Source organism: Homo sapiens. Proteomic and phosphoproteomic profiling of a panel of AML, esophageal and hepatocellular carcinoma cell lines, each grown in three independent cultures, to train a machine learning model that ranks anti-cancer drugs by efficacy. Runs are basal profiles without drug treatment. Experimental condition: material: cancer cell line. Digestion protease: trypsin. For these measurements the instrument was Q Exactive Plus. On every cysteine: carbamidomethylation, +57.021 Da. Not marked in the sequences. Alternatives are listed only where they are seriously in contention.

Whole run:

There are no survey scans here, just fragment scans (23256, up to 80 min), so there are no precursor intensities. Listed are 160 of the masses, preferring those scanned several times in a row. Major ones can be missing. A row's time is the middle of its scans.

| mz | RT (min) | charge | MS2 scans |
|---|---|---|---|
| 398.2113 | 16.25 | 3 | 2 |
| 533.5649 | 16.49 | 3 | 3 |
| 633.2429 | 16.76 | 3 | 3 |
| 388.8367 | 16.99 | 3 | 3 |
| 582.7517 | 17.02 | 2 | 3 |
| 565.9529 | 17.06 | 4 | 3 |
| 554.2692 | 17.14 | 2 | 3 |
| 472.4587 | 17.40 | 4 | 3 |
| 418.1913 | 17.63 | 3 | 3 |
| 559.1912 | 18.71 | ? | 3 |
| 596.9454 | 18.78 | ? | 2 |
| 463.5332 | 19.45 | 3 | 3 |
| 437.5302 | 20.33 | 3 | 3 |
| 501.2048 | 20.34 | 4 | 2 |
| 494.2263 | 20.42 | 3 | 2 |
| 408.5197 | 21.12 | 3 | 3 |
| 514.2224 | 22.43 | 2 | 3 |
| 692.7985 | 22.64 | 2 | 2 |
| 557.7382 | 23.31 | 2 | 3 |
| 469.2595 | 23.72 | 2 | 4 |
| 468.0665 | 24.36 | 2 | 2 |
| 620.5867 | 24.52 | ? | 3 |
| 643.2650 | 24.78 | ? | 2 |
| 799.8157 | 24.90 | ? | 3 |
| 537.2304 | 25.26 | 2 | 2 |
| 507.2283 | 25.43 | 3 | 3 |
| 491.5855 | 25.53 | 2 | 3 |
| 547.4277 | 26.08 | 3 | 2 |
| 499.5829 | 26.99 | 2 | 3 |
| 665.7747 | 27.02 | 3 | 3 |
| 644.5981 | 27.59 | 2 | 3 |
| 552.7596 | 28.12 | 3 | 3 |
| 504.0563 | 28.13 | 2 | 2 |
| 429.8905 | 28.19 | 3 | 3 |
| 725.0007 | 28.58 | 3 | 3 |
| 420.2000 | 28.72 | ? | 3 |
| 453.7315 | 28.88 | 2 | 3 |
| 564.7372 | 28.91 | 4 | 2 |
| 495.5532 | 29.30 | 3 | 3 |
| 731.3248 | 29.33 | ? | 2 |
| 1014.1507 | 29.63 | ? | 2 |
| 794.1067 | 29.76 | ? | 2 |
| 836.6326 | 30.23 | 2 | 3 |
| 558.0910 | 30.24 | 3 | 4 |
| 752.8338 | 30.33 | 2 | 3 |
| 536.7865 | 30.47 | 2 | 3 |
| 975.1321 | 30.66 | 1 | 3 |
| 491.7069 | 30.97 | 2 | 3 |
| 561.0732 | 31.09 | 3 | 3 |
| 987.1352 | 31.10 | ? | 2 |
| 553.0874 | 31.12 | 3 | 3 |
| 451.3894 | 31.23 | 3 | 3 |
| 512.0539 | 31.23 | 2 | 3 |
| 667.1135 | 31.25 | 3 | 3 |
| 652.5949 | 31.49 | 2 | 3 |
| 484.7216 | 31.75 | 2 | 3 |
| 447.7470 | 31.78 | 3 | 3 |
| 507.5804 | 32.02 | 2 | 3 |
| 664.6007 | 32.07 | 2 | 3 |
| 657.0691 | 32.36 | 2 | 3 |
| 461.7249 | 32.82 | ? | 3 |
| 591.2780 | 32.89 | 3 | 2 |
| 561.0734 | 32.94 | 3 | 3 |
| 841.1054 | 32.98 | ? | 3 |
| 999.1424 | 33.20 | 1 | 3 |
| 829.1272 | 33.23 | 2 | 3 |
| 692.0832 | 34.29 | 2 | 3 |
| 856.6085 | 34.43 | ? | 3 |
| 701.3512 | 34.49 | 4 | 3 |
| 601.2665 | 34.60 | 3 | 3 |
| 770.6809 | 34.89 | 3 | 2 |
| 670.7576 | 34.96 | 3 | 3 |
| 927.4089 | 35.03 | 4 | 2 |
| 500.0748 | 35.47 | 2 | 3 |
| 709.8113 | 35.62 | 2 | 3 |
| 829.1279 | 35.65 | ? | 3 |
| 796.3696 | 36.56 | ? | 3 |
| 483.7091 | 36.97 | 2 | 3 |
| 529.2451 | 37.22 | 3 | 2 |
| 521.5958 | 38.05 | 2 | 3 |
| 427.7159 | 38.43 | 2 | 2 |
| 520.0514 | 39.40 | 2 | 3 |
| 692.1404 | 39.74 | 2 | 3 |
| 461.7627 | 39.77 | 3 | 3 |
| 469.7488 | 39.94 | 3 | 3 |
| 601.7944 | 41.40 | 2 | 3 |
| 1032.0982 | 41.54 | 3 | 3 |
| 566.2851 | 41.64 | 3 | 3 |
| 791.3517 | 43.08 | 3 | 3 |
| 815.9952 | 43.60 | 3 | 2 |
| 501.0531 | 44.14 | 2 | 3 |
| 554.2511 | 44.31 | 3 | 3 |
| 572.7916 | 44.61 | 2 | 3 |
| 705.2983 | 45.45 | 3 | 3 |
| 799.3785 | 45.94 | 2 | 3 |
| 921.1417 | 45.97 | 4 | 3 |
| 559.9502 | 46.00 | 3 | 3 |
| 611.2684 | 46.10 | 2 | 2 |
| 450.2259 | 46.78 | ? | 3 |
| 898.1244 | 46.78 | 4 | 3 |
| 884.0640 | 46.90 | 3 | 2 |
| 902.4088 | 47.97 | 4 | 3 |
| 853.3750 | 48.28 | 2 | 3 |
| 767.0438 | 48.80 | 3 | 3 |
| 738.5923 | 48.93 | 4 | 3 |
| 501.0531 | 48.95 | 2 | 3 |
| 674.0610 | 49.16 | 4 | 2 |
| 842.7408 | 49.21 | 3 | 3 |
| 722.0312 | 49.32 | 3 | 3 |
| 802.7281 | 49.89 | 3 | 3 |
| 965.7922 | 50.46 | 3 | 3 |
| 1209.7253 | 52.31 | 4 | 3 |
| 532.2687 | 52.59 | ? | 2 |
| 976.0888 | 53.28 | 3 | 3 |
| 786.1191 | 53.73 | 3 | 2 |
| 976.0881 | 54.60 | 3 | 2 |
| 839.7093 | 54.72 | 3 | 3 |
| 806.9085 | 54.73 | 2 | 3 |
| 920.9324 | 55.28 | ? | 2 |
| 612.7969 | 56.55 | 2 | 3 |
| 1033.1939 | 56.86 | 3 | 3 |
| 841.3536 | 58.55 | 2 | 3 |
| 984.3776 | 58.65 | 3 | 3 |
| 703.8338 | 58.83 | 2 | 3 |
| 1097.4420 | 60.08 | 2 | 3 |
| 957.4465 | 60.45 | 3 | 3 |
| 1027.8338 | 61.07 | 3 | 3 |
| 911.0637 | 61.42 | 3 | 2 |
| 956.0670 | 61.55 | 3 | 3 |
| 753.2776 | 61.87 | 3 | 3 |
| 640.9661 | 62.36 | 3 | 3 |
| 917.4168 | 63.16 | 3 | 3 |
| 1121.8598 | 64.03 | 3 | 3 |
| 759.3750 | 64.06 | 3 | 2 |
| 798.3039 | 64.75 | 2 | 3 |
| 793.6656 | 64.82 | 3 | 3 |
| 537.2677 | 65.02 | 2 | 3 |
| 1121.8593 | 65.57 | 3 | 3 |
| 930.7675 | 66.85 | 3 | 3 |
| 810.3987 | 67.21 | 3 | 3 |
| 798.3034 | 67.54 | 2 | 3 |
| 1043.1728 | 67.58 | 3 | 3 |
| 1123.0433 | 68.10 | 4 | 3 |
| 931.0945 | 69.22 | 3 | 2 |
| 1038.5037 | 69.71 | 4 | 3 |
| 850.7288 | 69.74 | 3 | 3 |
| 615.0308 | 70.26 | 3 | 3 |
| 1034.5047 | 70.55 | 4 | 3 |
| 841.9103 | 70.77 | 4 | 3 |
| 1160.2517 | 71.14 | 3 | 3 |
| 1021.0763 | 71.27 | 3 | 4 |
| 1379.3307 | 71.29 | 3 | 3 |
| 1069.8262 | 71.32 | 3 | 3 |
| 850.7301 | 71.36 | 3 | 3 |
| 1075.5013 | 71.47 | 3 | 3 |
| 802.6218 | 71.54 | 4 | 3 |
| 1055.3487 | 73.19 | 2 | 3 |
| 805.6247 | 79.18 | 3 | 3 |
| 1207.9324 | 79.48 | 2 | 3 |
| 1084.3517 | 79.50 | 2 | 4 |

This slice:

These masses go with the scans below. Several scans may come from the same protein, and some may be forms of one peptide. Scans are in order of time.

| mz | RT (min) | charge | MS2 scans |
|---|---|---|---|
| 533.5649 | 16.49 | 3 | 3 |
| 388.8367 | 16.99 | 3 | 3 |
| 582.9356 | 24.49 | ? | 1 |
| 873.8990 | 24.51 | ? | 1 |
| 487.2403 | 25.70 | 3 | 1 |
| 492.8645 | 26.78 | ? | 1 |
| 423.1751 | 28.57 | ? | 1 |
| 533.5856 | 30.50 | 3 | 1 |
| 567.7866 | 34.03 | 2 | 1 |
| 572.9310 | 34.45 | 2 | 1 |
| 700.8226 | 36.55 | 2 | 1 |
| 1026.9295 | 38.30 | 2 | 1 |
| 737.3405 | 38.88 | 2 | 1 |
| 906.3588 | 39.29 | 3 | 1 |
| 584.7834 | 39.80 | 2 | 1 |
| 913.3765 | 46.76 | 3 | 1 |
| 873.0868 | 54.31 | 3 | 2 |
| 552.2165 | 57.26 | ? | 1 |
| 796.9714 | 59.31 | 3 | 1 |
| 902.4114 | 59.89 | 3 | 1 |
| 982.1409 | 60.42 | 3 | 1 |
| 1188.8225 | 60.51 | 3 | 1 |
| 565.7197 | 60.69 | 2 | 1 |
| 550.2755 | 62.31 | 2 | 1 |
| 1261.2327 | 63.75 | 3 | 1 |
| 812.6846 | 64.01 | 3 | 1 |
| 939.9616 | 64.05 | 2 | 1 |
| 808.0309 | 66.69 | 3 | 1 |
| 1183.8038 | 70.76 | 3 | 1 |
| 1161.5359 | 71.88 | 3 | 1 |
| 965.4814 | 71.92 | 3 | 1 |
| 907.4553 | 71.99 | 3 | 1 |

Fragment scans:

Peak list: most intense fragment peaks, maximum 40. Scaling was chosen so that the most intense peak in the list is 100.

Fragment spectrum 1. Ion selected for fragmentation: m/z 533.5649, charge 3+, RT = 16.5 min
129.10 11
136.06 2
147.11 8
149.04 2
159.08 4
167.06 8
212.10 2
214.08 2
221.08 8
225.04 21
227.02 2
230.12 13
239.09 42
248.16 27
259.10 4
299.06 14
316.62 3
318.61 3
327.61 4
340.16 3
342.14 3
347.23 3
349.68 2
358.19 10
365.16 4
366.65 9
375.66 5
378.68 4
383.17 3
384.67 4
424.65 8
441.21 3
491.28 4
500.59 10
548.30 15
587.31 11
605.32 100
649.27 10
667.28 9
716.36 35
Rank 1: ASSHSS(ph)QTQGGGSVTK (prob. 0.45); alternatively ASSHS(ph)SQTQGGGSVTK (prob. 0.40); alternatively ASS(ph)HSSQTQGGGSVTK (prob. 0.10)
Same sequence; the site is what is uncertain.
From: Prelamin-A/C (LMNA, P02545)
Assigned peaks for the first candidate: 147.11 y1 +K; 248.16 y2 +T; 347.23 y3 +V; 491.28 y5 +GS; 548.30 y6 +G; 605.32 y7 +G; 159.08 b2 +AS; 383.17 b4 +SH; 129.10 y1-H2O; 587.31 y7-H2O; 716.36 y8-NH3; 358.19 y8-H2O++; 365.16 b4-H2O; 667.28 b7-H3PO4; 384.67 b8-H3PO4++; 424.65 b8-H2O++; 259.10 internal-GGGS

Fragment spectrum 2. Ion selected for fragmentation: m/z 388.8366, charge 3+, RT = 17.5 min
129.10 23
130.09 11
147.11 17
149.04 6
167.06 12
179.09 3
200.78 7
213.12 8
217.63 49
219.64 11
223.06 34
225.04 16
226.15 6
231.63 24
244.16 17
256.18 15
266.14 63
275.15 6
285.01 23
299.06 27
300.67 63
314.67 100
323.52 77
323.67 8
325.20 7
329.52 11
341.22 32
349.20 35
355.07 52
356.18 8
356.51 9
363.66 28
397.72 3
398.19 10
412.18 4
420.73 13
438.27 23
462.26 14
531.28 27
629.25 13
Rank 1: RVS(ph)HS(ph)PPPK (prob. 0.99)
From: Serine/arginine repetitive matrix protein 1 (SRRM1, Q8IYB3)
Assigned peaks: 147.11 y1 +K; 244.16 y2 +P; 341.22 y3 +P; 438.27 y4 +P; 219.64 y4++; 256.18 b2 +RV; 129.10 y1-H2O; 130.09 y1-NH3; 226.15 y2-H2O; 325.20 b3-H3PO4; 462.26 b4-H3PO4; 231.63 b4-H3PO4++; 629.25 b5-H3PO4; 363.66 b6-H3PO4++; 412.18 b7-H3PO4++; 356.18 p-H3PO4+++; 356.51 p-H3PO4+++ 13C

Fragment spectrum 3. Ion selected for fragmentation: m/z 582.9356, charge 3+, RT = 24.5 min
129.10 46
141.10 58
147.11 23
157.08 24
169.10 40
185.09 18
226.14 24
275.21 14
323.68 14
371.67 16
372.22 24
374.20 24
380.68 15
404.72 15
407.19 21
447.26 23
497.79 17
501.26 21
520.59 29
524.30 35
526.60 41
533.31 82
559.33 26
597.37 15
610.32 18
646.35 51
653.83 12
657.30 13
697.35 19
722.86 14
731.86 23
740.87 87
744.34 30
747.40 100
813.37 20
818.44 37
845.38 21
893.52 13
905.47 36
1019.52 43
Rank 1: APSSSSLNSATSSQS(ph)KK (prob. 0.65); alternatively APSSSSLNSATSS(ph)QSKK (prob. 0.30)
Same sequence; the site is what is uncertain.
From: DnaJ homolog subfamily C member 21 (DNAJC21, Q5F1R6)
Assigned peaks for the first candidate: 147.11 y1 +K; 275.21 y2 +K; 657.30 y5 +SQS(ph); 845.38 y7 +TS; 169.10 b2 +AP; 744.34 b8; 129.10 y1-H2O; 559.33 y5-H3PO4; 646.35 y6-H3PO4; 323.68 y6-H3PO4++; 747.40 y7-H3PO4; 374.20 y7-H3PO4++; 818.44 y8-H3PO4; 905.47 y9-H3PO4; 1019.52 y10-H3PO4; 610.32 y12-H3PO4++; 653.83 y13-H3PO4++; 697.35 y14-H3PO4++; 740.87 y15-H3PO4++; 813.37 b9-H2O; 141.10 a2; 185.09 internal-PS

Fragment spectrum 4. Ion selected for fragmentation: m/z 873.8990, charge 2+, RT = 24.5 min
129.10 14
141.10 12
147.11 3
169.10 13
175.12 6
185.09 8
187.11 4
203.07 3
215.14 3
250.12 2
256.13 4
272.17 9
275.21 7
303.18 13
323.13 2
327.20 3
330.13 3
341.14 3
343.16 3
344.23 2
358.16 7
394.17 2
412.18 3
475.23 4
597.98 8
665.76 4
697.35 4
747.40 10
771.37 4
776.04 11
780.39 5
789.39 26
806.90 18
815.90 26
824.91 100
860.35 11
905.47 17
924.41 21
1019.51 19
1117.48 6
Rank 1: APSSSSLNSATSSQS(ph)KK (prob. 0.55); alternatively APSSSSLNSATS(ph)SQSKK (prob. 0.20); alternatively APSSSSLNSATSS(ph)QSKK (prob. 0.15); alternatively APSSSSLNSAT(ph)SSQSKK (prob. 0.10)
Same sequence; the site is what is uncertain.
From: DnaJ homolog subfamily C member 21 (DNAJC21, Q5F1R6)
Assigned peaks for the first candidate: 147.11 y1 +K; 275.21 y2 +K; 1117.48 y10; 169.10 b2 +AP; 256.13 b3 +S; 343.16 b4 +S; 129.10 y1-H2O; 344.23 y3-H3PO4; 747.40 y7-H3PO4; 905.47 y9-H3PO4; 1019.51 y10-H3PO4; 697.35 y14-H3PO4++; 789.39 y16-H3PO4++; 412.18 b5-H2O; 141.10 a2; 824.91 p-H3PO4++; 185.09 internal-PS

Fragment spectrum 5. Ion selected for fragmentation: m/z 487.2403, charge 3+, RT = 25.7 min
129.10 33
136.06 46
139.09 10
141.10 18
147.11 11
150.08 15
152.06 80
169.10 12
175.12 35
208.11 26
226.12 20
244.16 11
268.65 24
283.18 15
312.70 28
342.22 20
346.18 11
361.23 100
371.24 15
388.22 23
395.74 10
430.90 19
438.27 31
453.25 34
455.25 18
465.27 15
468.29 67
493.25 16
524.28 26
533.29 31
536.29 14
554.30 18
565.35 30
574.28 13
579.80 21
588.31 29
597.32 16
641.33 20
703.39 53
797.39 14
Rank 1: RAPQTSSS(ph)PPPVR (prob. 0.65); alternatively RAPQTSS(ph)SPPPVR (prob. 0.30)
Same sequence; the site is what is uncertain.
From: Serine/arginine repetitive matrix protein 1 (SRRM1, Q8IYB3)
Assigned peaks for the first candidate: 175.12 y1 +R; 371.24 y3 +PV; 468.29 y4 +P; 565.35 y5 +P; 283.18 y5++; 453.25 b4; 554.30 b5 +T; 641.33 b6 +S; 536.29 b5-H2O; 268.65 b5-H2O++; 797.39 b8-H3PO4

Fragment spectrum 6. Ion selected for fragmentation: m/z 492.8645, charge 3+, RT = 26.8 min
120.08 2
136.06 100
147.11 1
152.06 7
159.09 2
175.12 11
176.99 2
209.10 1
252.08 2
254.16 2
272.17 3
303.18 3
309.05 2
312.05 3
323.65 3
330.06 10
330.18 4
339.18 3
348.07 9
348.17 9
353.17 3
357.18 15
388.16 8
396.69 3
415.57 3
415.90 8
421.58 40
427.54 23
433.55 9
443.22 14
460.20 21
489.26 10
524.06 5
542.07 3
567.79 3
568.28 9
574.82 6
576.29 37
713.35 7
Rank 1: S(ph)RS(ph)TTAHSWQR (prob. 0.50); alternatively S(ph)RST(ph)TAHSWQR (prob. 0.35); alternatively SRS(ph)T(ph)TAHSWQR (prob. 0.05)
Same sequence; the site is what is uncertain.
From: G patch domain-containing protein 8 (GPATCH8, Q9UKJ3)
Assigned peaks for the first candidate: 175.12 y1 +R; 303.18 y2 +Q; 489.26 y3 +W; 576.29 y4 +S; 713.35 y5 +H; 357.18 y5++; 443.22 y7++ +TA; 348.17 y5-H2O++; 460.20 p-H3PO4+++; 159.09 immonium W

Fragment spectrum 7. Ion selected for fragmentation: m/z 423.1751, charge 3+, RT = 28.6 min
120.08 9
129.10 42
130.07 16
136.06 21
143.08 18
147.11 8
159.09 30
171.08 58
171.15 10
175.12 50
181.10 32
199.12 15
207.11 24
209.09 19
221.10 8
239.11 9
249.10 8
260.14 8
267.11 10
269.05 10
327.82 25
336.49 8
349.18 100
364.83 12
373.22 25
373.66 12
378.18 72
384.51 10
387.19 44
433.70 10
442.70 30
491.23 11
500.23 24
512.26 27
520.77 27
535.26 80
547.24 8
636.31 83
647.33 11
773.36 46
Rank 1: S(ph)TPEHTWSSR (prob. 0.55); alternatively ST(ph)PEHTWSSR (prob. 0.45)
Same sequence; the site is what is uncertain.
From: Chromodomain-helicase-DNA-binding protein 1 (CHD1, O14646)
Assigned peaks for the first candidate: 175.12 y1 +R; 349.18 y3 +SS; 535.26 y4 +W; 636.31 y5 +T; 773.36 y6 +H; 387.19 y6++; 500.23 y8++ +PE; 269.05 b2 +S(ph)T; 378.18 y6-H2O++; 442.70 y7-H2O++; 491.23 y8-H2O++; 171.08 b2-H3PO4; 221.10 internal-HT-H2O; 239.11 internal-HT; 249.10 internal-EH-H2O; 267.11 internal-EH; 159.09 immonium W

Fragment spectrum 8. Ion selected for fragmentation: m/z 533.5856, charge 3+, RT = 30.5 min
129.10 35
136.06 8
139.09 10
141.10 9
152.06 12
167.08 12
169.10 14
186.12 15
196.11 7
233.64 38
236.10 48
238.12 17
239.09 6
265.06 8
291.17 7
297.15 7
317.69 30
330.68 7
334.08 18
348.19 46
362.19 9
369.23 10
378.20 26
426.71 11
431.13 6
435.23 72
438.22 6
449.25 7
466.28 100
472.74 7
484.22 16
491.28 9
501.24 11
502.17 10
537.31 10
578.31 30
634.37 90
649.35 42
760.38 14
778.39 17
Rank 1: GKGGVTGS(ph)PEASISGSK (prob. 0.95)
From: Neuroblast differentiation-associated protein AHNAK (AHNAK, Q09666)
Assigned peaks: 291.17 y3 +GSK; 378.20 y4 +S; 491.28 y5 +I; 578.31 y6 +S; 649.35 y7 +A; 778.39 y8 +E; 438.22 y9++ +P; 186.12 b2 +GK; 129.10 y1-H2O; 760.38 y8-H2O; 472.74 y10-H3PO4++; 501.24 y11-H3PO4++; 169.10 b2-NH3; 362.19 b9-H3PO4++; 426.71 b10-H3PO4++

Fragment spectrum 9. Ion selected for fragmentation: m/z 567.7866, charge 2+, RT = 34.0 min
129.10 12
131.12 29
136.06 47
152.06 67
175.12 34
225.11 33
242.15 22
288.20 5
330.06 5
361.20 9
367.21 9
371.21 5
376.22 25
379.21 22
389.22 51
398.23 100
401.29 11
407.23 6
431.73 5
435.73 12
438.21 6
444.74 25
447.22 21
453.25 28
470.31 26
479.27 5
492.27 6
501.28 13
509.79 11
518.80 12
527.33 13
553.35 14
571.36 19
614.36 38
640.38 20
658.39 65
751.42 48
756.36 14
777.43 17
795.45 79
Rank 1: LQHSTS(ph)ILR (prob. 0.95)
From: IQ motif and SEC7 domain-containing protein 1 (IQSEC1, Q6DN90)
Assigned peaks: 175.12 y1 +R; 288.20 y2 +L; 401.29 y3 +I; 756.36 y6 +STS(ph); 447.22 y7++ +H; 242.15 b2 +LQ; 379.21 b3 +H; 470.31 y4-H3PO4; 571.36 y5-H3PO4; 658.39 y6-H3PO4; 795.45 y7-H3PO4; 398.23 y7-H3PO4++; 438.21 y7-H2O++; 361.20 b3-H2O; 225.11 b4-NH3++; 518.80 p-H3PO4++

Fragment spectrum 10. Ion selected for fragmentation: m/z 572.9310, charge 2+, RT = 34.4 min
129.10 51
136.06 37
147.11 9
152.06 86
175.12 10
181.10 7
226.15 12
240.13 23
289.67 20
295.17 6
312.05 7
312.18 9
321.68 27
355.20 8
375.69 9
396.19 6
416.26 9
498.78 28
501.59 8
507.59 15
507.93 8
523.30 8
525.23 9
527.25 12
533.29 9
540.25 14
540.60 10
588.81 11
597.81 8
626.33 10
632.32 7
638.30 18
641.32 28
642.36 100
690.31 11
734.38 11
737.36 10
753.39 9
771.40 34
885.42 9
Rank 1: not identified

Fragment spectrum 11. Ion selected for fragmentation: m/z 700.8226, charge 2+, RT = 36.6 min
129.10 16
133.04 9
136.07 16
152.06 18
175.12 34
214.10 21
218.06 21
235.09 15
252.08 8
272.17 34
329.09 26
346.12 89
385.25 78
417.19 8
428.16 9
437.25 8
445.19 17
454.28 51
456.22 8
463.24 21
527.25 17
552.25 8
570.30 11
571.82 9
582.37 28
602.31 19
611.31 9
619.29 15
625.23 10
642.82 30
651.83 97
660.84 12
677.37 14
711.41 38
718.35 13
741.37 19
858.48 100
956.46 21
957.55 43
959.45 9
Rank 1: CGQVFEKS(ph)PLR (prob. 0.99)
From: Large ribosomal subunit protein eL20 (RPL18A, Q02543)
Assigned peaks: 175.12 y1 +R; 385.25 y3 +PL; 552.25 y4 +S(ph); 956.46 y7 +FEK; 218.06 b2 +CG; 346.12 b3 +Q; 445.19 b4 +V; 454.28 y4-H3PO4; 582.37 y5-H3PO4; 711.41 y6-H3PO4; 858.48 y7-H3PO4; 957.55 y8-H3PO4; 571.82 y10-H3PO4++; 329.09 b3-NH3; 428.16 b4-NH3; 133.04 a1; 417.19 a4; 651.83 p-H3PO4++

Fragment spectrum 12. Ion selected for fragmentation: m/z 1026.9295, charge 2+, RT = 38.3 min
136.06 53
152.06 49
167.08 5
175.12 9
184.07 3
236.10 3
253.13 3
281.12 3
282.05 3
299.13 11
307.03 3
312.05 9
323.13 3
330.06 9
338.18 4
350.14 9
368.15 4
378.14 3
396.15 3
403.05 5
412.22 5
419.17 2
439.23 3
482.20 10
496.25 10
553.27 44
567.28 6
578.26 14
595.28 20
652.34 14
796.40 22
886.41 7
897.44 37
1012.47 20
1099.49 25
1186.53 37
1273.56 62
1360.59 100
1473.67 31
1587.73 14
Rank 1: NS(ph)PSNLSSSSDTGSVGGTYR (prob. 0.98)
From: Signal-induced proliferation-associated 1-like protein 1 (SIPA1L1, O43166)
Assigned peaks: 175.12 y1 +R; 338.18 y2 +Y; 439.23 y3 +T; 496.25 y4 +G; 553.27 y5 +G; 652.34 y6 +V; 796.40 y8 +GS; 897.44 y9 +T; 1012.47 y10 +D; 1099.49 y11 +S; 1186.53 y12 +S; 1273.56 y13 +S; 1360.59 y14 +S; 1473.67 y15 +L; 1587.73 y16 +N; 886.41 y18++ +PS; 282.05 b2 +NS(ph); 184.07 b2-H3PO4; 281.12 b3-H3PO4; 368.15 b4-H3PO4; 482.20 b5-H3PO4; 595.28 b6-H3PO4; 299.13 internal-PSN; 412.22 internal-PSNL

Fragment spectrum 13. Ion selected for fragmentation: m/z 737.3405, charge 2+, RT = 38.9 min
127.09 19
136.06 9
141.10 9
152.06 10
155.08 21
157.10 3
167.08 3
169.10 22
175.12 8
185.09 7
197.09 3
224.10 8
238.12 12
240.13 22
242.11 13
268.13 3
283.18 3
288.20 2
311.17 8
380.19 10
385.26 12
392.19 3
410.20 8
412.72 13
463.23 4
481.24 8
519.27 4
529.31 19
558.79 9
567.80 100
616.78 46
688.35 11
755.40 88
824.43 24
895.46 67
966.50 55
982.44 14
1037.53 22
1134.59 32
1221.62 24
Rank 1: GPSPAAAS(ph)PEGSPLR (prob. 0.99)
From: GEM-interacting protein (GMIP, Q9P107)
Assigned peaks: 175.12 y1 +R; 288.20 y2 +L; 385.26 y3 +P; 529.31 y5 +GS; 755.40 y7 +PE; 616.78 y12++; 155.08 b2 +GP; 242.11 b3 +S; 410.20 b5 +PA; 481.24 b6 +A; 824.43 y8-H3PO4; 412.72 y8-H3PO4++; 895.46 y9-H3PO4; 966.50 y10-H3PO4; 1037.53 y11-H3PO4; 519.27 y11-H3PO4++; 1134.59 y12-H3PO4; 567.80 y12-H3PO4++; 1221.62 y13-H3PO4; 224.10 b3-H2O; 392.19 b5-H2O; 463.23 b6-H2O; 127.09 a2; 688.35 p-H3PO4++; 141.10 internal-PA-CO; 157.10 internal-PS-CO; 167.08 internal-PS-H2O; 169.10 internal-PA; 185.09 internal-PS; 240.13 internal-PAA; 311.17 internal-PAAA

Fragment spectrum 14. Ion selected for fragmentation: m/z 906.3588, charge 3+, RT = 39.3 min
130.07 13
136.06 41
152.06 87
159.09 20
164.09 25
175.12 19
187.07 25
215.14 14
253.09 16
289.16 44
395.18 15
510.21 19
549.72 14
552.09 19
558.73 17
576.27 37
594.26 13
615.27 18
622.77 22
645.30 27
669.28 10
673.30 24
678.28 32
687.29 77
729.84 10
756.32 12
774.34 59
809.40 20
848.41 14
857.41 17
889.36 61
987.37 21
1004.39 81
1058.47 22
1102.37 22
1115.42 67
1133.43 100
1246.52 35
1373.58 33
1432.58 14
Rank 1: WAHDKFSGEEGEIEDDES(ph)GTENR (prob. 0.95)
From: Thyroid hormone receptor-associated protein 3 (THRAP3, Q9Y2W1)
Assigned peaks: 175.12 y1 +R; 289.16 y2 +N; 576.27 y5 +GTE; 1102.37 y9; 395.18 b3 +WAH; 510.21 b4 +D; 1058.47 b9; 594.26 b10++ +E; 622.77 b11++ +G; 1373.58 b12 +E; 687.29 b12++; 645.30 y6-H3PO4; 774.34 y7-H3PO4; 889.36 y8-H3PO4; 1004.39 y9-H3PO4; 1133.43 y10-H3PO4; 1246.52 y11-H3PO4; 1432.58 y13-H3PO4; 678.28 b12-H2O++; 187.07 internal-GE; 253.09 internal-HD; 159.09 immonium W

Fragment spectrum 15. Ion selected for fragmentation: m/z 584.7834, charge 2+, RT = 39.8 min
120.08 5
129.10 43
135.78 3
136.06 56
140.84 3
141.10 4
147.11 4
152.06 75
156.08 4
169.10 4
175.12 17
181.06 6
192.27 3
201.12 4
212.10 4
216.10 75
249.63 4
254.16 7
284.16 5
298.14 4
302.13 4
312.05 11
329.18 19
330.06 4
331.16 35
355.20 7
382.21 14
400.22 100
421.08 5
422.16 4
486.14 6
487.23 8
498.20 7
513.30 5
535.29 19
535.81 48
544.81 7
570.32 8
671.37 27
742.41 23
Rank 1: TNLATGIPS(ph)SK (prob. 0.60); alternatively TNLATGIPSS(ph)K (prob. 0.35)
Same sequence; the site is what is uncertain.
From: Transmembrane protein 230 (TMEM230, Q96A57)
Assigned peaks for the first candidate: 147.11 y1 +K; 498.20 y4 +PS(ph)S; 216.10 b2 +TN; 329.18 b3 +L; 400.22 b4 +A; 671.37 b7 +TGI; 129.10 y1-H2O; 513.30 y5-H3PO4; 570.32 y6-H3PO4; 742.41 y8-H3PO4; 382.21 b4-H2O

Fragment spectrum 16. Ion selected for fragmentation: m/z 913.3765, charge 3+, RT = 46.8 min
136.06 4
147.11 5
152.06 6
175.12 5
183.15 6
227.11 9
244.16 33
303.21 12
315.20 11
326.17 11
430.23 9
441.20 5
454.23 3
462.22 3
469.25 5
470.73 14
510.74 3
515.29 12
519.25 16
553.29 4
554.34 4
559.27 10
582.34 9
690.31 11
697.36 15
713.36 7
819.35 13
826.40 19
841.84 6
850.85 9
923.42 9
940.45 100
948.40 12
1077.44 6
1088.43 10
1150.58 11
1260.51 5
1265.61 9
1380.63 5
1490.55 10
Rank 1: SRPQIDENPLDDNS(ph)EEEMEDAPK (prob. 0.99)
From: DnaJ homolog subfamily C member 21 (DNAJC21, Q5F1R6)
Assigned peaks: 147.11 y1 +K; 244.16 y2 +P; 315.20 y3 +A; 430.23 y4 +D; 559.27 y5 +E; 690.31 y6 +M; 819.35 y7 +E; 948.40 y8 +E; 1077.44 y9 +E; 469.25 b4; 582.34 b5 +I; 697.36 b6 +D; 826.40 b7 +E; 940.45 b8 +N; 470.73 b8++; 519.25 b9++ +P; 1150.58 b10 +L; 1265.61 b11 +D; 1380.63 b12 +D; 1260.51 y11-H3PO4; 1490.55 y13-H3PO4; 850.85 y15-H3PO4++; 227.11 b2-NH3; 923.42 b8-NH3; 462.22 b8-NH3++; 510.74 b9-NH3++; 554.34 a5; 326.17 internal-PLD; 441.20 internal-PLDD; 454.23 internal-PQID

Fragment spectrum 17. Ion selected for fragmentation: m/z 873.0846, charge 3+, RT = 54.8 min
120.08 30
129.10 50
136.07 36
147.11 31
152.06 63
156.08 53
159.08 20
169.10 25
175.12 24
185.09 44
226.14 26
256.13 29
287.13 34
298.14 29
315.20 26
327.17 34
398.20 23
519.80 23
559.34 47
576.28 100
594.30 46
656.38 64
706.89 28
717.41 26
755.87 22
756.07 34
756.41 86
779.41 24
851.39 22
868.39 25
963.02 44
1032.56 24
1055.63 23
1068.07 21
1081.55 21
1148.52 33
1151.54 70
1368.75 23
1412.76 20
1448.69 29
Rank 1: TGQAGSLSGS(ph)PKPFS(ph)PQLSAPITTK (prob. 0.45); alternatively TGQAGSLS(ph)GSPKPFS(ph)PQLSAPITTK (prob. 0.20); alternatively TGQAGS(ph)LSGSPKPFS(ph)PQLSAPITTK (prob. 0.20)
Same sequence; the site is what is uncertain.
From: MYND-type zinc finger-containing chromatin reader ZMYND8 (ZMYND8, Q9ULU4)
Assigned peaks for the first candidate: 147.11 y1 +K; 559.34 y5; 717.41 y7 +SA; 159.08 b2 +TG; 287.13 b3 +Q; 129.10 y1-H2O; 519.80 y10-NH3++; 1368.75 y13-H3PO4; 1081.55 y21-H3PO4++; 256.13 internal-SAP; 120.08 immonium F

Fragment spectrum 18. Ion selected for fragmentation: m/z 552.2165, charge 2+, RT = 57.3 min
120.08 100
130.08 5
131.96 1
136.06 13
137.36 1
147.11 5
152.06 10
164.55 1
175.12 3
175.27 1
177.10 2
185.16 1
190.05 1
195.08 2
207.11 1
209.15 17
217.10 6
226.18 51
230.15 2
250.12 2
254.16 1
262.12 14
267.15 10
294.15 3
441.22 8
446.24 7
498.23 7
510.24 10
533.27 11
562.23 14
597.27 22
Rank 1: GGFFSS(ph)FM(ox)K (prob. 0.90); alternatively GGFFS(ph)SFM(ox)K (prob. 0.10)
Same sequence; the site is what is uncertain.
From: Tyrosine-protein kinase ABL2 (ABL2, P42684)
Assigned peaks for the first candidate: 147.11 y1 +K; 294.15 y2 +M(ox); 441.22 y3 +F; 262.12 b3 +GGF; 130.08 y1-NH3; 230.15 y2-CH4SO; 510.24 y4-H3PO4; 597.27 y5-H3PO4; 120.08 immonium F

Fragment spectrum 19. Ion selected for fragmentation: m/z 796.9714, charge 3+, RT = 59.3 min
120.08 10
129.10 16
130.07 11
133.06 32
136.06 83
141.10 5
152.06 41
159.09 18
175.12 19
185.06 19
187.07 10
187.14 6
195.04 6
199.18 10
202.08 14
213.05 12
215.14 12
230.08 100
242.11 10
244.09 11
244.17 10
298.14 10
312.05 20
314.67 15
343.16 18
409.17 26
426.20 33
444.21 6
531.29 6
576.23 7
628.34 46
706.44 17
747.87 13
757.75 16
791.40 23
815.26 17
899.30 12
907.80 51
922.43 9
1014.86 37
Rank 1: not identified

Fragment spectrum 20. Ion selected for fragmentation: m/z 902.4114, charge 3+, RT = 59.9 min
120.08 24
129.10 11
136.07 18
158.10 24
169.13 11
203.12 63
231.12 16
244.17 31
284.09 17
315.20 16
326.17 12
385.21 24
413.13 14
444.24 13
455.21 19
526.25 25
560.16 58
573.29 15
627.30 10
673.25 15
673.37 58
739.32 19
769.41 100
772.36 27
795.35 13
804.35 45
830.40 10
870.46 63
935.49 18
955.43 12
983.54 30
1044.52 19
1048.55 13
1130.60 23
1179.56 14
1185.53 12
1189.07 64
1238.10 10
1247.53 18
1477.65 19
Rank 1: MVGS(ph)YGPRPEEYEFLTPVEEAPK (prob. 0.99)
From: Rho GDP-dissociation inhibitor 2 (ARHGDIB, P52566)
Assigned peaks: 244.17 y2 +PK; 315.20 y3 +A; 444.24 y4 +E; 573.29 y5 +E; 769.41 y7 +PV; 385.21 y7++; 870.46 y8 +T; 983.54 y9 +L; 1130.60 y10 +F; 1044.52 y18++; 231.12 b2 +MV; 129.10 y1-H2O; 1189.07 y21-H3PO4++; 830.40 b8-H3PO4; 1185.53 b11-H3PO4; 1477.65 b13-H3PO4; 739.32 b13-H3PO4++; 203.12 a2; 326.17 internal-PVE; 455.21 internal-PVEE; 526.25 internal-PVEEA; 772.36 internal-PRPEEY; 120.08 immonium F; 136.07 immonium Y

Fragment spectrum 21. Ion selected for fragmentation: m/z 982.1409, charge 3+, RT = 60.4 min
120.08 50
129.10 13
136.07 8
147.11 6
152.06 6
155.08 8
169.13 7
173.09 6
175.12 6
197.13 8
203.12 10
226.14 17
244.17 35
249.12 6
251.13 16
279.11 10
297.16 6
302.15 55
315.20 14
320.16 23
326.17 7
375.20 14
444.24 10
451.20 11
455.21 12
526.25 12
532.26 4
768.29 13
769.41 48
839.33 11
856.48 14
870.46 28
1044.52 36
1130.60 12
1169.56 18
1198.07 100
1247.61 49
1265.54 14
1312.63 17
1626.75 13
Relative to scan 20, this peptide measures about 239.19 Da heavier. Recurring here: that scan's y2, y3, y4, y7, y8, y10 and y18++.
Rank 1: ATFMVGSYGPRPEEYEFLTPVEEAPK (prob. 0.99)
From: Rho GDP-dissociation inhibitor 2 (ARHGDIB, P52566)
Assigned peaks: 147.11 y1 +K; 244.17 y2 +P; 315.20 y3 +A; 444.24 y4 +E; 769.41 y7 +PVE; 870.46 y8 +T; 1130.60 y10 +FL; 1044.52 y18++; 1169.56 y20++ +SY; 1198.07 y21++ +G; 1247.61 y22++ +V; 173.09 b2 +AT; 320.16 b3 +F; 451.20 b4 +M; 129.10 y1-H2O; 155.08 b2-H2O; 302.15 b3-H2O; 532.26 b5-H2O; 169.13 internal-PV-CO; 197.13 internal-PV; 249.12 internal-TF; 279.11 internal-FM; 326.17 internal-PVE; 455.21 internal-PVEE; 526.25 internal-PVEEA; 120.08 immonium F; 136.07 immonium Y

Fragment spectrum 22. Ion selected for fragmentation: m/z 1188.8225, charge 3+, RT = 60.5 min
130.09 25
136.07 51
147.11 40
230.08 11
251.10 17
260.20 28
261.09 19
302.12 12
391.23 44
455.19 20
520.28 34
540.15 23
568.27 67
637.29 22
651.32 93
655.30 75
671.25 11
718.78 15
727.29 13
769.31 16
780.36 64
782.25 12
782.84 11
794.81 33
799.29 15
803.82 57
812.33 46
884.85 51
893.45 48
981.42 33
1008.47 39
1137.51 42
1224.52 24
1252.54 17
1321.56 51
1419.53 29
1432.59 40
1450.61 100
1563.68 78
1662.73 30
Rank 1: STEHLSPNDNENDTSYVIES(ph)DEDLEMEMLK (prob. 0.99)
From: Bifunctional 3'-5' exonuclease/ATP-dependent helicase WRN (WRN, Q14191)
Assigned peaks: 147.11 y1 +K; 260.20 y2 +L; 391.23 y3 +M; 520.28 y4 +E; 651.32 y5 +M; 780.36 y6 +E; 893.45 y7 +L; 1008.47 y8 +D; 1137.51 y9 +E; 1252.54 y10 +D; 1419.53 y11 +S(ph); 455.19 b4; 568.27 b5 +L; 655.30 b6 +S; 981.42 b9 +PND; 1224.52 b11 +NE; 727.29 b13++ +ND; 130.09 y1-NH3; 1321.56 y11-H3PO4; 1450.61 y12-H3PO4; 1563.68 y13-H3PO4; 637.29 b6-H2O; 718.78 b13-NH3++; 769.31 b14-NH3++; 812.33 b15-H2O++; 230.08 internal-ND; 251.10 internal-SY; 261.09 internal-EM; 136.07 immonium Y

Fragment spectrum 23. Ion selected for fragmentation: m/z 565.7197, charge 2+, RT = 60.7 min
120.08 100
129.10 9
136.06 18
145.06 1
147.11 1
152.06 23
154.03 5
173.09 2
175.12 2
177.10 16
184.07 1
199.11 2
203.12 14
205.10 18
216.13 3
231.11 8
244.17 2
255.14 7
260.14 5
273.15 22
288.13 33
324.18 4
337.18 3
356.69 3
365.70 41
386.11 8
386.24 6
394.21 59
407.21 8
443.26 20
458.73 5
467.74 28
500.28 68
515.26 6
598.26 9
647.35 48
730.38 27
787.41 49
Rank 1: FGT(ph)FGGLGS(ph)K (prob. 0.99)
From: Neuroblast differentiation-associated protein AHNAK (AHNAK, Q09666)
Assigned peaks: 147.11 y1 +K; 598.26 y6; 205.10 b2 +FG; 386.11 b3 +T(ph); 129.10 y1-H2O; 216.13 y2-H3PO4; 273.15 y3-H3PO4; 386.24 y4-H3PO4; 443.26 y5-H3PO4; 500.28 y6-H3PO4; 647.35 y7-H3PO4; 324.18 y7-H3PO4++; 288.13 b3-H3PO4; 177.10 a2; 120.08 immonium F

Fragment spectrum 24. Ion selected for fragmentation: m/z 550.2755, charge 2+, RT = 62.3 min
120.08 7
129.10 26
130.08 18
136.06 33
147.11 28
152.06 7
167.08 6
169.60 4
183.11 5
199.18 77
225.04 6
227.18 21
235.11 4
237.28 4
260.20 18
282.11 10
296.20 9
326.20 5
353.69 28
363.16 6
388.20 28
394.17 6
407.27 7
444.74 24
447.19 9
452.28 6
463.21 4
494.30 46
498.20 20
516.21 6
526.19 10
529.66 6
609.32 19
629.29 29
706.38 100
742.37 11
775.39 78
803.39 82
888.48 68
Rank 1: ILS(ph)PDSFIK (prob. 0.99)
From: Abnormal spindle-like microcephaly-associated protein (ASPM, Q8IZT6)
Assigned peaks: 147.11 y1 +K; 260.20 y2 +I; 407.27 y3 +F; 494.30 y4 +S; 609.32 y5 +D; 706.38 y6 +P; 353.69 y6++; 227.18 b2 +IL; 394.17 b3 +S(ph); 129.10 y1-H2O; 130.08 y1-NH3; 775.39 y7-H3PO4; 388.20 y7-H3PO4++; 888.48 y8-H3PO4; 444.74 y8-H3PO4++; 296.20 b3-H3PO4; 742.37 b7-H3PO4; 199.18 a2; 235.11 internal-SF; 447.19 internal-PDSF; 120.08 immonium F

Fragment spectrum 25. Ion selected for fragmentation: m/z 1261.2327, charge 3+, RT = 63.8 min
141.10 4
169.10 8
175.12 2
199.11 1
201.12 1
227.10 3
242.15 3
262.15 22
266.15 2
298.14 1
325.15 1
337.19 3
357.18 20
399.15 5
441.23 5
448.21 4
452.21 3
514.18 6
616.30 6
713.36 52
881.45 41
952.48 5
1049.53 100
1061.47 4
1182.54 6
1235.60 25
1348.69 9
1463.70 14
Rank 1: APEGDDFLSLHAES(ph)DGEGALQVDLGEPAPAPPAADSR (prob. 0.80); alternatively APEGDDFLS(ph)LHAESDGEGALQVDLGEPAPAPPAADSR (prob. 0.10)
Same sequence; the site is what is uncertain.
From: Splicing factor, arginine/serine-rich 19 (SCAF1, Q9H7N4)
Assigned peaks for the first candidate: 175.12 y1 +R; 262.15 y2 +S; 448.21 y4 +AD; 616.30 y6 +PA; 713.36 y7 +P; 357.18 y7++; 881.45 y9 +PA; 441.23 y9++; 952.48 y10 +A; 1049.53 y11 +P; 1235.60 y13 +GE; 1348.69 y14 +L; 1463.70 y15 +D; 169.10 b2 +AP; 298.14 b3 +E; 1182.54 b11; 1061.47 b21-H3PO4++; 141.10 a2; 199.11 internal-PE-CO; 201.12 internal-LS; 227.10 internal-PE; 242.15 internal-LQ; 266.15 internal-PAP; 337.19 internal-PAPA; 399.15 internal-PEGD; 452.21 internal-PPAAD; 514.18 internal-PEGDD

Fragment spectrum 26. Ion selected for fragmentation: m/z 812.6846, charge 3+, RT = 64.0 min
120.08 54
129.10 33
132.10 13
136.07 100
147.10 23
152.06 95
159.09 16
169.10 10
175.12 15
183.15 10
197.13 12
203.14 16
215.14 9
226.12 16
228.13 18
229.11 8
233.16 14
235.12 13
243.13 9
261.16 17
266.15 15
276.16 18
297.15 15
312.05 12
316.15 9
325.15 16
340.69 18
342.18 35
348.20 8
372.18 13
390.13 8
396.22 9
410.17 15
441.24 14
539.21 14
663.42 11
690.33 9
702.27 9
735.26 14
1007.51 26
Rank 1: VQGGVPAGSDEY(ph)EDECPHLIAL (prob. 0.55); alternatively VQGGVPAGS(ph)DEYEDECPHLIAL (prob. 0.30)
Same sequence; the site is what is uncertain.
From: Serine/threonine-protein kinase RIO2 (RIOK2, Q9BVS4)
Assigned peaks for the first candidate: 132.10 y1 +L; 203.14 y2 +A; 663.42 y6; 228.13 b2 +VQ; 342.18 b4 +GG; 441.24 b5 +V; 325.15 b4-NH3

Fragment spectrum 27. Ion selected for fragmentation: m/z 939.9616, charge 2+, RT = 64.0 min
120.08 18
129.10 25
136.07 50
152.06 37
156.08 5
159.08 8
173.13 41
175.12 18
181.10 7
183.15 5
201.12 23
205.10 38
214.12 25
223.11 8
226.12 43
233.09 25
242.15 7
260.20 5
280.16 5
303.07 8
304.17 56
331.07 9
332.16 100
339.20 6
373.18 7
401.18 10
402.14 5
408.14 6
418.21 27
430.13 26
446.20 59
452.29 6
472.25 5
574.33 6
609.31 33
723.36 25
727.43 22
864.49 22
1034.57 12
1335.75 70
Rank 1: S(ph)YVNPQFVHPILQSAV (prob. 0.90)
From: Protein kinase C alpha type (PRKCA, P17252)
Assigned peaks: 727.43 y7; 864.49 y8 +H; 1335.75 y12; 331.07 b2 +S(ph)Y; 430.13 b3 +V; 233.09 b2-H3PO4; 332.16 b3-H3PO4; 446.20 b4-H3PO4; 303.07 a2; 402.14 a3; 373.18 internal-PQF; 452.29 internal-PILQ; 472.25 internal-PQFV; 609.31 internal-PQFVH; 120.08 immonium F

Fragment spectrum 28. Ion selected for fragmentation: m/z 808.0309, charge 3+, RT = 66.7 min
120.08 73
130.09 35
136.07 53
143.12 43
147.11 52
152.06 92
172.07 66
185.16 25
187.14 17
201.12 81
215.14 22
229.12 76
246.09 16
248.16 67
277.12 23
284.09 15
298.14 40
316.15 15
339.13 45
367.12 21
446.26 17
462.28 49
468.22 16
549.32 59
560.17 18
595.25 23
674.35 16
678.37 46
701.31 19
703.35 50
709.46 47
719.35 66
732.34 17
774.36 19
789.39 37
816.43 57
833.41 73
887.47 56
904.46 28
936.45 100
Rank 1: VESVFETLVEDS(ph)AEEESTLTK (prob. 0.75); alternatively VESVFET(ph)LVEDSAEEESTLTK (prob. 0.10)
Same sequence; the site is what is uncertain.
From: Hypoxia up-regulated protein 1 (HYOU1, Q9Y4L1)
Assigned peaks for the first candidate: 147.11 y1 +K; 248.16 y2 +T; 549.32 y5 +STL; 678.37 y6 +E; 936.45 y8 +EE; 229.12 b2 +VE; 316.15 b3 +S; 130.09 y1-NH3; 789.39 y7-H2O; 298.14 b3-H2O; 774.36 b7-H2O; 201.12 a2; 187.14 internal-TL-CO; 215.14 internal-TL; 277.12 internal-FE; 120.08 immonium F

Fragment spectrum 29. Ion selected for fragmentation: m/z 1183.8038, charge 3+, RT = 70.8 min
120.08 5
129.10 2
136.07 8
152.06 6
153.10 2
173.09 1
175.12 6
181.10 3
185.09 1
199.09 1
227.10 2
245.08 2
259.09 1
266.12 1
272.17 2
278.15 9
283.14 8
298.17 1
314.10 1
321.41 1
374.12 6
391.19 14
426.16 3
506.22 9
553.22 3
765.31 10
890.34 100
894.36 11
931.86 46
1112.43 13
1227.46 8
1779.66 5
Rank 1: YFDEEFTAQMITIT(ph)PPDQDDSMECVDSER (prob. 0.75); alternatively YFDEEFT(ph)AQMITITPPDQDDSMECVDSER (prob. 0.05); alternatively YFDEEFTAQMIT(ph)ITPPDQDDSMECVDSER (prob. 0.05)
Same sequence; the site is what is uncertain.
From: RAC-alpha serine/threonine-protein kinase (AKT1, P31749)
Assigned peaks for the first candidate: 175.12 y1 +R; 391.19 y3 +SE; 506.22 y4 +D; 765.31 y6 +CV; 894.36 y7 +E; 1112.43 y9 +SM; 1227.46 y10 +D; 1779.66 y15; 890.34 y15++; 426.16 b3 +YFD; 931.86 y16-H3PO4++; 283.14 a2; 173.09 internal-TA; 245.08 internal-DE; 259.09 internal-EE; 374.12 internal-DEE; 553.22 internal-PPDQD; 120.08 immonium F; 136.07 immonium Y

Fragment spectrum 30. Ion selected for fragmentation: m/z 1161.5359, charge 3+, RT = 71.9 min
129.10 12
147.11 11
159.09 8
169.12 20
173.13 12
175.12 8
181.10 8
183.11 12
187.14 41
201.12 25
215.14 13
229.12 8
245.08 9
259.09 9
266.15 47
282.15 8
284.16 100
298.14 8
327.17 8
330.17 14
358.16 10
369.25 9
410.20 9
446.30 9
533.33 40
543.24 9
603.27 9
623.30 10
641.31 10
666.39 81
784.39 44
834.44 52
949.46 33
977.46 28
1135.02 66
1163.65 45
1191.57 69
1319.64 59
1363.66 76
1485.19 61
Rank 1: LSTIDESGSILSDISFDKTDES(ph)LDWDSSLVK (prob. 0.60); alternatively LSTIDESGSILSDISFDKT(ph)DESLDWDSSLVK (prob. 0.15); alternatively LSTIDESGSILSDIS(ph)FDKTDESLDWDSSLVK (prob. 0.15)
Same sequence; the site is what is uncertain.
From: Rac GTPase-activating protein 1 (RACGAP1, Q9H0H5)
Assigned peaks for the first candidate: 147.11 y1 +K; 446.30 y4 +SLV; 533.33 y5 +S; 834.44 y7 +WD; 949.46 y8 +D; 201.12 b2 +LS; 129.10 y1-H2O; 215.14 y4-NH3++; 977.46 y17-H3PO4++; 1135.02 y20-H3PO4++; 1191.57 y21-H3PO4++; 1363.66 y25-H3PO4++; 183.11 b2-H2O; 284.16 b3-H2O; 641.31 b6-H2O; 173.13 a2; 229.12 internal-ID; 245.08 internal-DE; 330.17 internal-TID; 358.16 internal-IDE; 159.09 immonium W

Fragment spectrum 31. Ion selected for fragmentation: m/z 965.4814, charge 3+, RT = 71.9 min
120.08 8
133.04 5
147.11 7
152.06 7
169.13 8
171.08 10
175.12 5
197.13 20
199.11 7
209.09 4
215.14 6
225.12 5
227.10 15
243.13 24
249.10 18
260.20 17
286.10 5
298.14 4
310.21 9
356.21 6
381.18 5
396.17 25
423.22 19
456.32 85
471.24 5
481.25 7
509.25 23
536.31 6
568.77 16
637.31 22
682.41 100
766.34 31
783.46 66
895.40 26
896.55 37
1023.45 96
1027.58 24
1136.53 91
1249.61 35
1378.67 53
Rank 1: (pyro)-QHFIQEEQILEIDCTMLTPEPVLK (prob. 0.99)
From: Glycine--tRNA ligase (GARS1, P41250)
Assigned peaks: 147.11 y1 +K; 260.20 y2 +L; 456.32 y4 +PV; 682.41 y6 +PE; 783.46 y7 +T; 896.55 y8 +L; 1027.58 y9 +M; 249.10 b2 +(pyro)-QH; 396.17 b3 +F; 509.25 b4 +I; 637.31 b5 +Q; 766.34 b6 +E; 895.40 b7 +E; 1023.45 b8 +Q; 1136.53 b9 +I; 568.77 b9++; 1249.61 b10 +L; 1378.67 b11 +E; 481.25 a4; 169.13 internal-PV-CO; 197.13 internal-PV; 199.11 internal-TP; 209.09 internal-PE-H2O; 215.14 internal-LT; 225.12 internal-LE-H2O; 227.10 internal-PE; 243.13 internal-LE; 310.21 internal-PVL; 356.21 internal-ILE; 423.22 internal-PEPV; 471.24 internal-LEID; 536.31 internal-PEPVL; 120.08 immonium F; 133.04 immonium C(cam)

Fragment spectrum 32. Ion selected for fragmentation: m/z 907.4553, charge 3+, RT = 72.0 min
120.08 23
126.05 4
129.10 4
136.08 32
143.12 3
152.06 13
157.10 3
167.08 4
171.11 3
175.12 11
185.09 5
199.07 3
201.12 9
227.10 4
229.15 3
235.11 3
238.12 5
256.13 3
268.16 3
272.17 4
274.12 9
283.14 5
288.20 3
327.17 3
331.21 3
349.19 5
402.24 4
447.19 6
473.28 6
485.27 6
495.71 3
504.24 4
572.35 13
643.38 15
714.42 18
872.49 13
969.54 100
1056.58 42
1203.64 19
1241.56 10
Rank 1: FSSLS(ph)PPPPPPGLYFSPSAAAVAAVGR (prob. 0.75); alternatively FSS(ph)LSPPPPPPGLYFSPSAAAVAAVGR (prob. 0.20)
Same sequence; the site is what is uncertain.
From: Homeobox protein Nkx-6.1 (NKX6-1, P78426)
Assigned peaks for the first candidate: 175.12 y1 +R; 331.21 y3 +VG; 402.24 y4 +A; 473.28 y5 +A; 572.35 y6 +V; 643.38 y7 +A; 714.42 y8 +A; 872.49 y10 +SA; 969.54 y11 +P; 485.27 y11++; 1056.58 y12 +S; 1203.64 y13 +F; 235.11 b2 +FS; 1241.56 b12; 504.24 b5-H3PO4; 129.10 internal-VG-CO; 143.12 internal-GL-CO; 157.10 internal-VG; 167.08 internal-SP-H2O; 171.11 internal-GL; 185.09 internal-SP; 201.12 internal-SL; 238.12 internal-PSA-H2O; 256.13 internal-PSA; 268.16 internal-PGL; 327.17 internal-PSAA; 349.19 internal-PPPG; 120.08 immonium F; 136.08 immonium Y

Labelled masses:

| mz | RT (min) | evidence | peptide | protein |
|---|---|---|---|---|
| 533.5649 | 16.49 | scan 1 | ASSHSS(ph)QTQGGGSVTK (site uncertain) | LMNA |
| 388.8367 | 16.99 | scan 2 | RVS(ph)HS(ph)PPPK | SRRM1 |
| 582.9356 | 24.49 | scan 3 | APSSSSLNSATSSQS(ph)KK (site uncertain) | DNAJC21 |
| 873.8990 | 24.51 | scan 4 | APSSSSLNSATSSQS(ph)KK (site uncertain) | DNAJC21 |
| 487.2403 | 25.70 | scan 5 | RAPQTSSS(ph)PPPVR (site uncertain) | SRRM1 |
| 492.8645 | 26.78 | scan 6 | S(ph)RS(ph)TTAHSWQR (site uncertain) | GPATCH8 |
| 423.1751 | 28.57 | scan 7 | S(ph)TPEHTWSSR (site uncertain) | CHD1 |
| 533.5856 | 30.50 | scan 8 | GKGGVTGS(ph)PEASISGSK | AHNAK |
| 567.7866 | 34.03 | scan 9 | LQHSTS(ph)ILR | IQSEC1 |
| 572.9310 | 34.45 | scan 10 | unknown | - |
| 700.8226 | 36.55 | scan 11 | CGQVFEKS(ph)PLR | RPL18A |
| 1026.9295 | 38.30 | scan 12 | NS(ph)PSNLSSSSDTGSVGGTYR | SIPA1L1 |
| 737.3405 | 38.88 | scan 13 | GPSPAAAS(ph)PEGSPLR | GMIP |
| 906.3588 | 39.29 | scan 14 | WAHDKFSGEEGEIEDDES(ph)GTENR | THRAP3 |
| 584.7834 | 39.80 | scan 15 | TNLATGIPS(ph)SK (site uncertain) | TMEM230 |
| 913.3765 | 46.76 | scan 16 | SRPQIDENPLDDNS(ph)EEEMEDAPK | DNAJC21 |
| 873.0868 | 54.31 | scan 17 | TGQAGSLSGS(ph)PKPFS(ph)PQLSAPITTK (site uncertain) | ZMYND8 |
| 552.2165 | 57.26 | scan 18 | GGFFSS(ph)FM(ox)K (site uncertain) | ABL2 |
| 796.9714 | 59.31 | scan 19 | unknown | - |
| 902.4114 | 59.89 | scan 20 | MVGS(ph)YGPRPEEYEFLTPVEEAPK | ARHGDIB |
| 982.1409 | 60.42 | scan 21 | ATFMVGSYGPRPEEYEFLTPVEEAPK | ARHGDIB |
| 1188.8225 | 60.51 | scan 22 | STEHLSPNDNENDTSYVIES(ph)DEDLEMEMLK | WRN |
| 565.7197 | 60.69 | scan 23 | FGT(ph)FGGLGS(ph)K | AHNAK |
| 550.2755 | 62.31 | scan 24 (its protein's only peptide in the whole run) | ILS(ph)PDSFIK | ASPM (rests on one peptide) |
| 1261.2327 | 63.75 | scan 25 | APEGDDFLSLHAES(ph)DGEGALQVDLGEPAPAPPAADSR (site uncertain) | SCAF1 |
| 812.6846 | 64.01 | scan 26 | VQGGVPAGSDEY(ph)EDECPHLIAL (site uncertain) | RIOK2 |
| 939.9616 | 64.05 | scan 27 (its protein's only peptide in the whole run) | S(ph)YVNPQFVHPILQSAV | PRKCA (rests on one peptide) |
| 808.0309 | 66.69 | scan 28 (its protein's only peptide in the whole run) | VESVFETLVEDS(ph)AEEESTLTK (site uncertain) | HYOU1 (rests on one peptide) |
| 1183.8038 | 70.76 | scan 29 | YFDEEFTAQMITIT(ph)PPDQDDSMECVDSER (site uncertain) | AKT1 |
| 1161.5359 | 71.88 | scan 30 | LSTIDESGSILSDISFDKTDES(ph)LDWDSSLVK (site uncertain) | RACGAP1 |
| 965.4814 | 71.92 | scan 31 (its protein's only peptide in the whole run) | (pyro)-QHFIQEEQILEIDCTMLTPEPVLK | GARS1 (rests on one peptide) |
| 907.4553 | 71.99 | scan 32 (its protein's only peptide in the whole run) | FSSLS(ph)PPPPPPGLYFSPSAAAVAAVGR (site uncertain) | NKX6-1 (rests on one peptide) |

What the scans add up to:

- Scans 2 and 5: 2 peptides of Serine/arginine repetitive matrix protein 1 (SRRM1, Q8IYB3). These scans cover residues 634-642 and 689-701 of its 904 residues.
- Scans 3, 4 and 16: 2 peptides of DnaJ homolog subfamily C member 21 (DNAJC21, Q5F1R6). These scans cover residues 357-379 and 509-525 of its 531 residues.
- Scans 8 and 23: 2 peptides of Neuroblast differentiation-associated protein AHNAK (AHNAK, Q09666). These scans cover residues 5724-5740 and 5822-5831 of its 5890 residues.
- Scans 20 and 21: 2 peptides of Rho GDP-dissociation inhibitor 2 (ARHGDIB, P52566). These scans cover residues 139-164 of its 201 residues.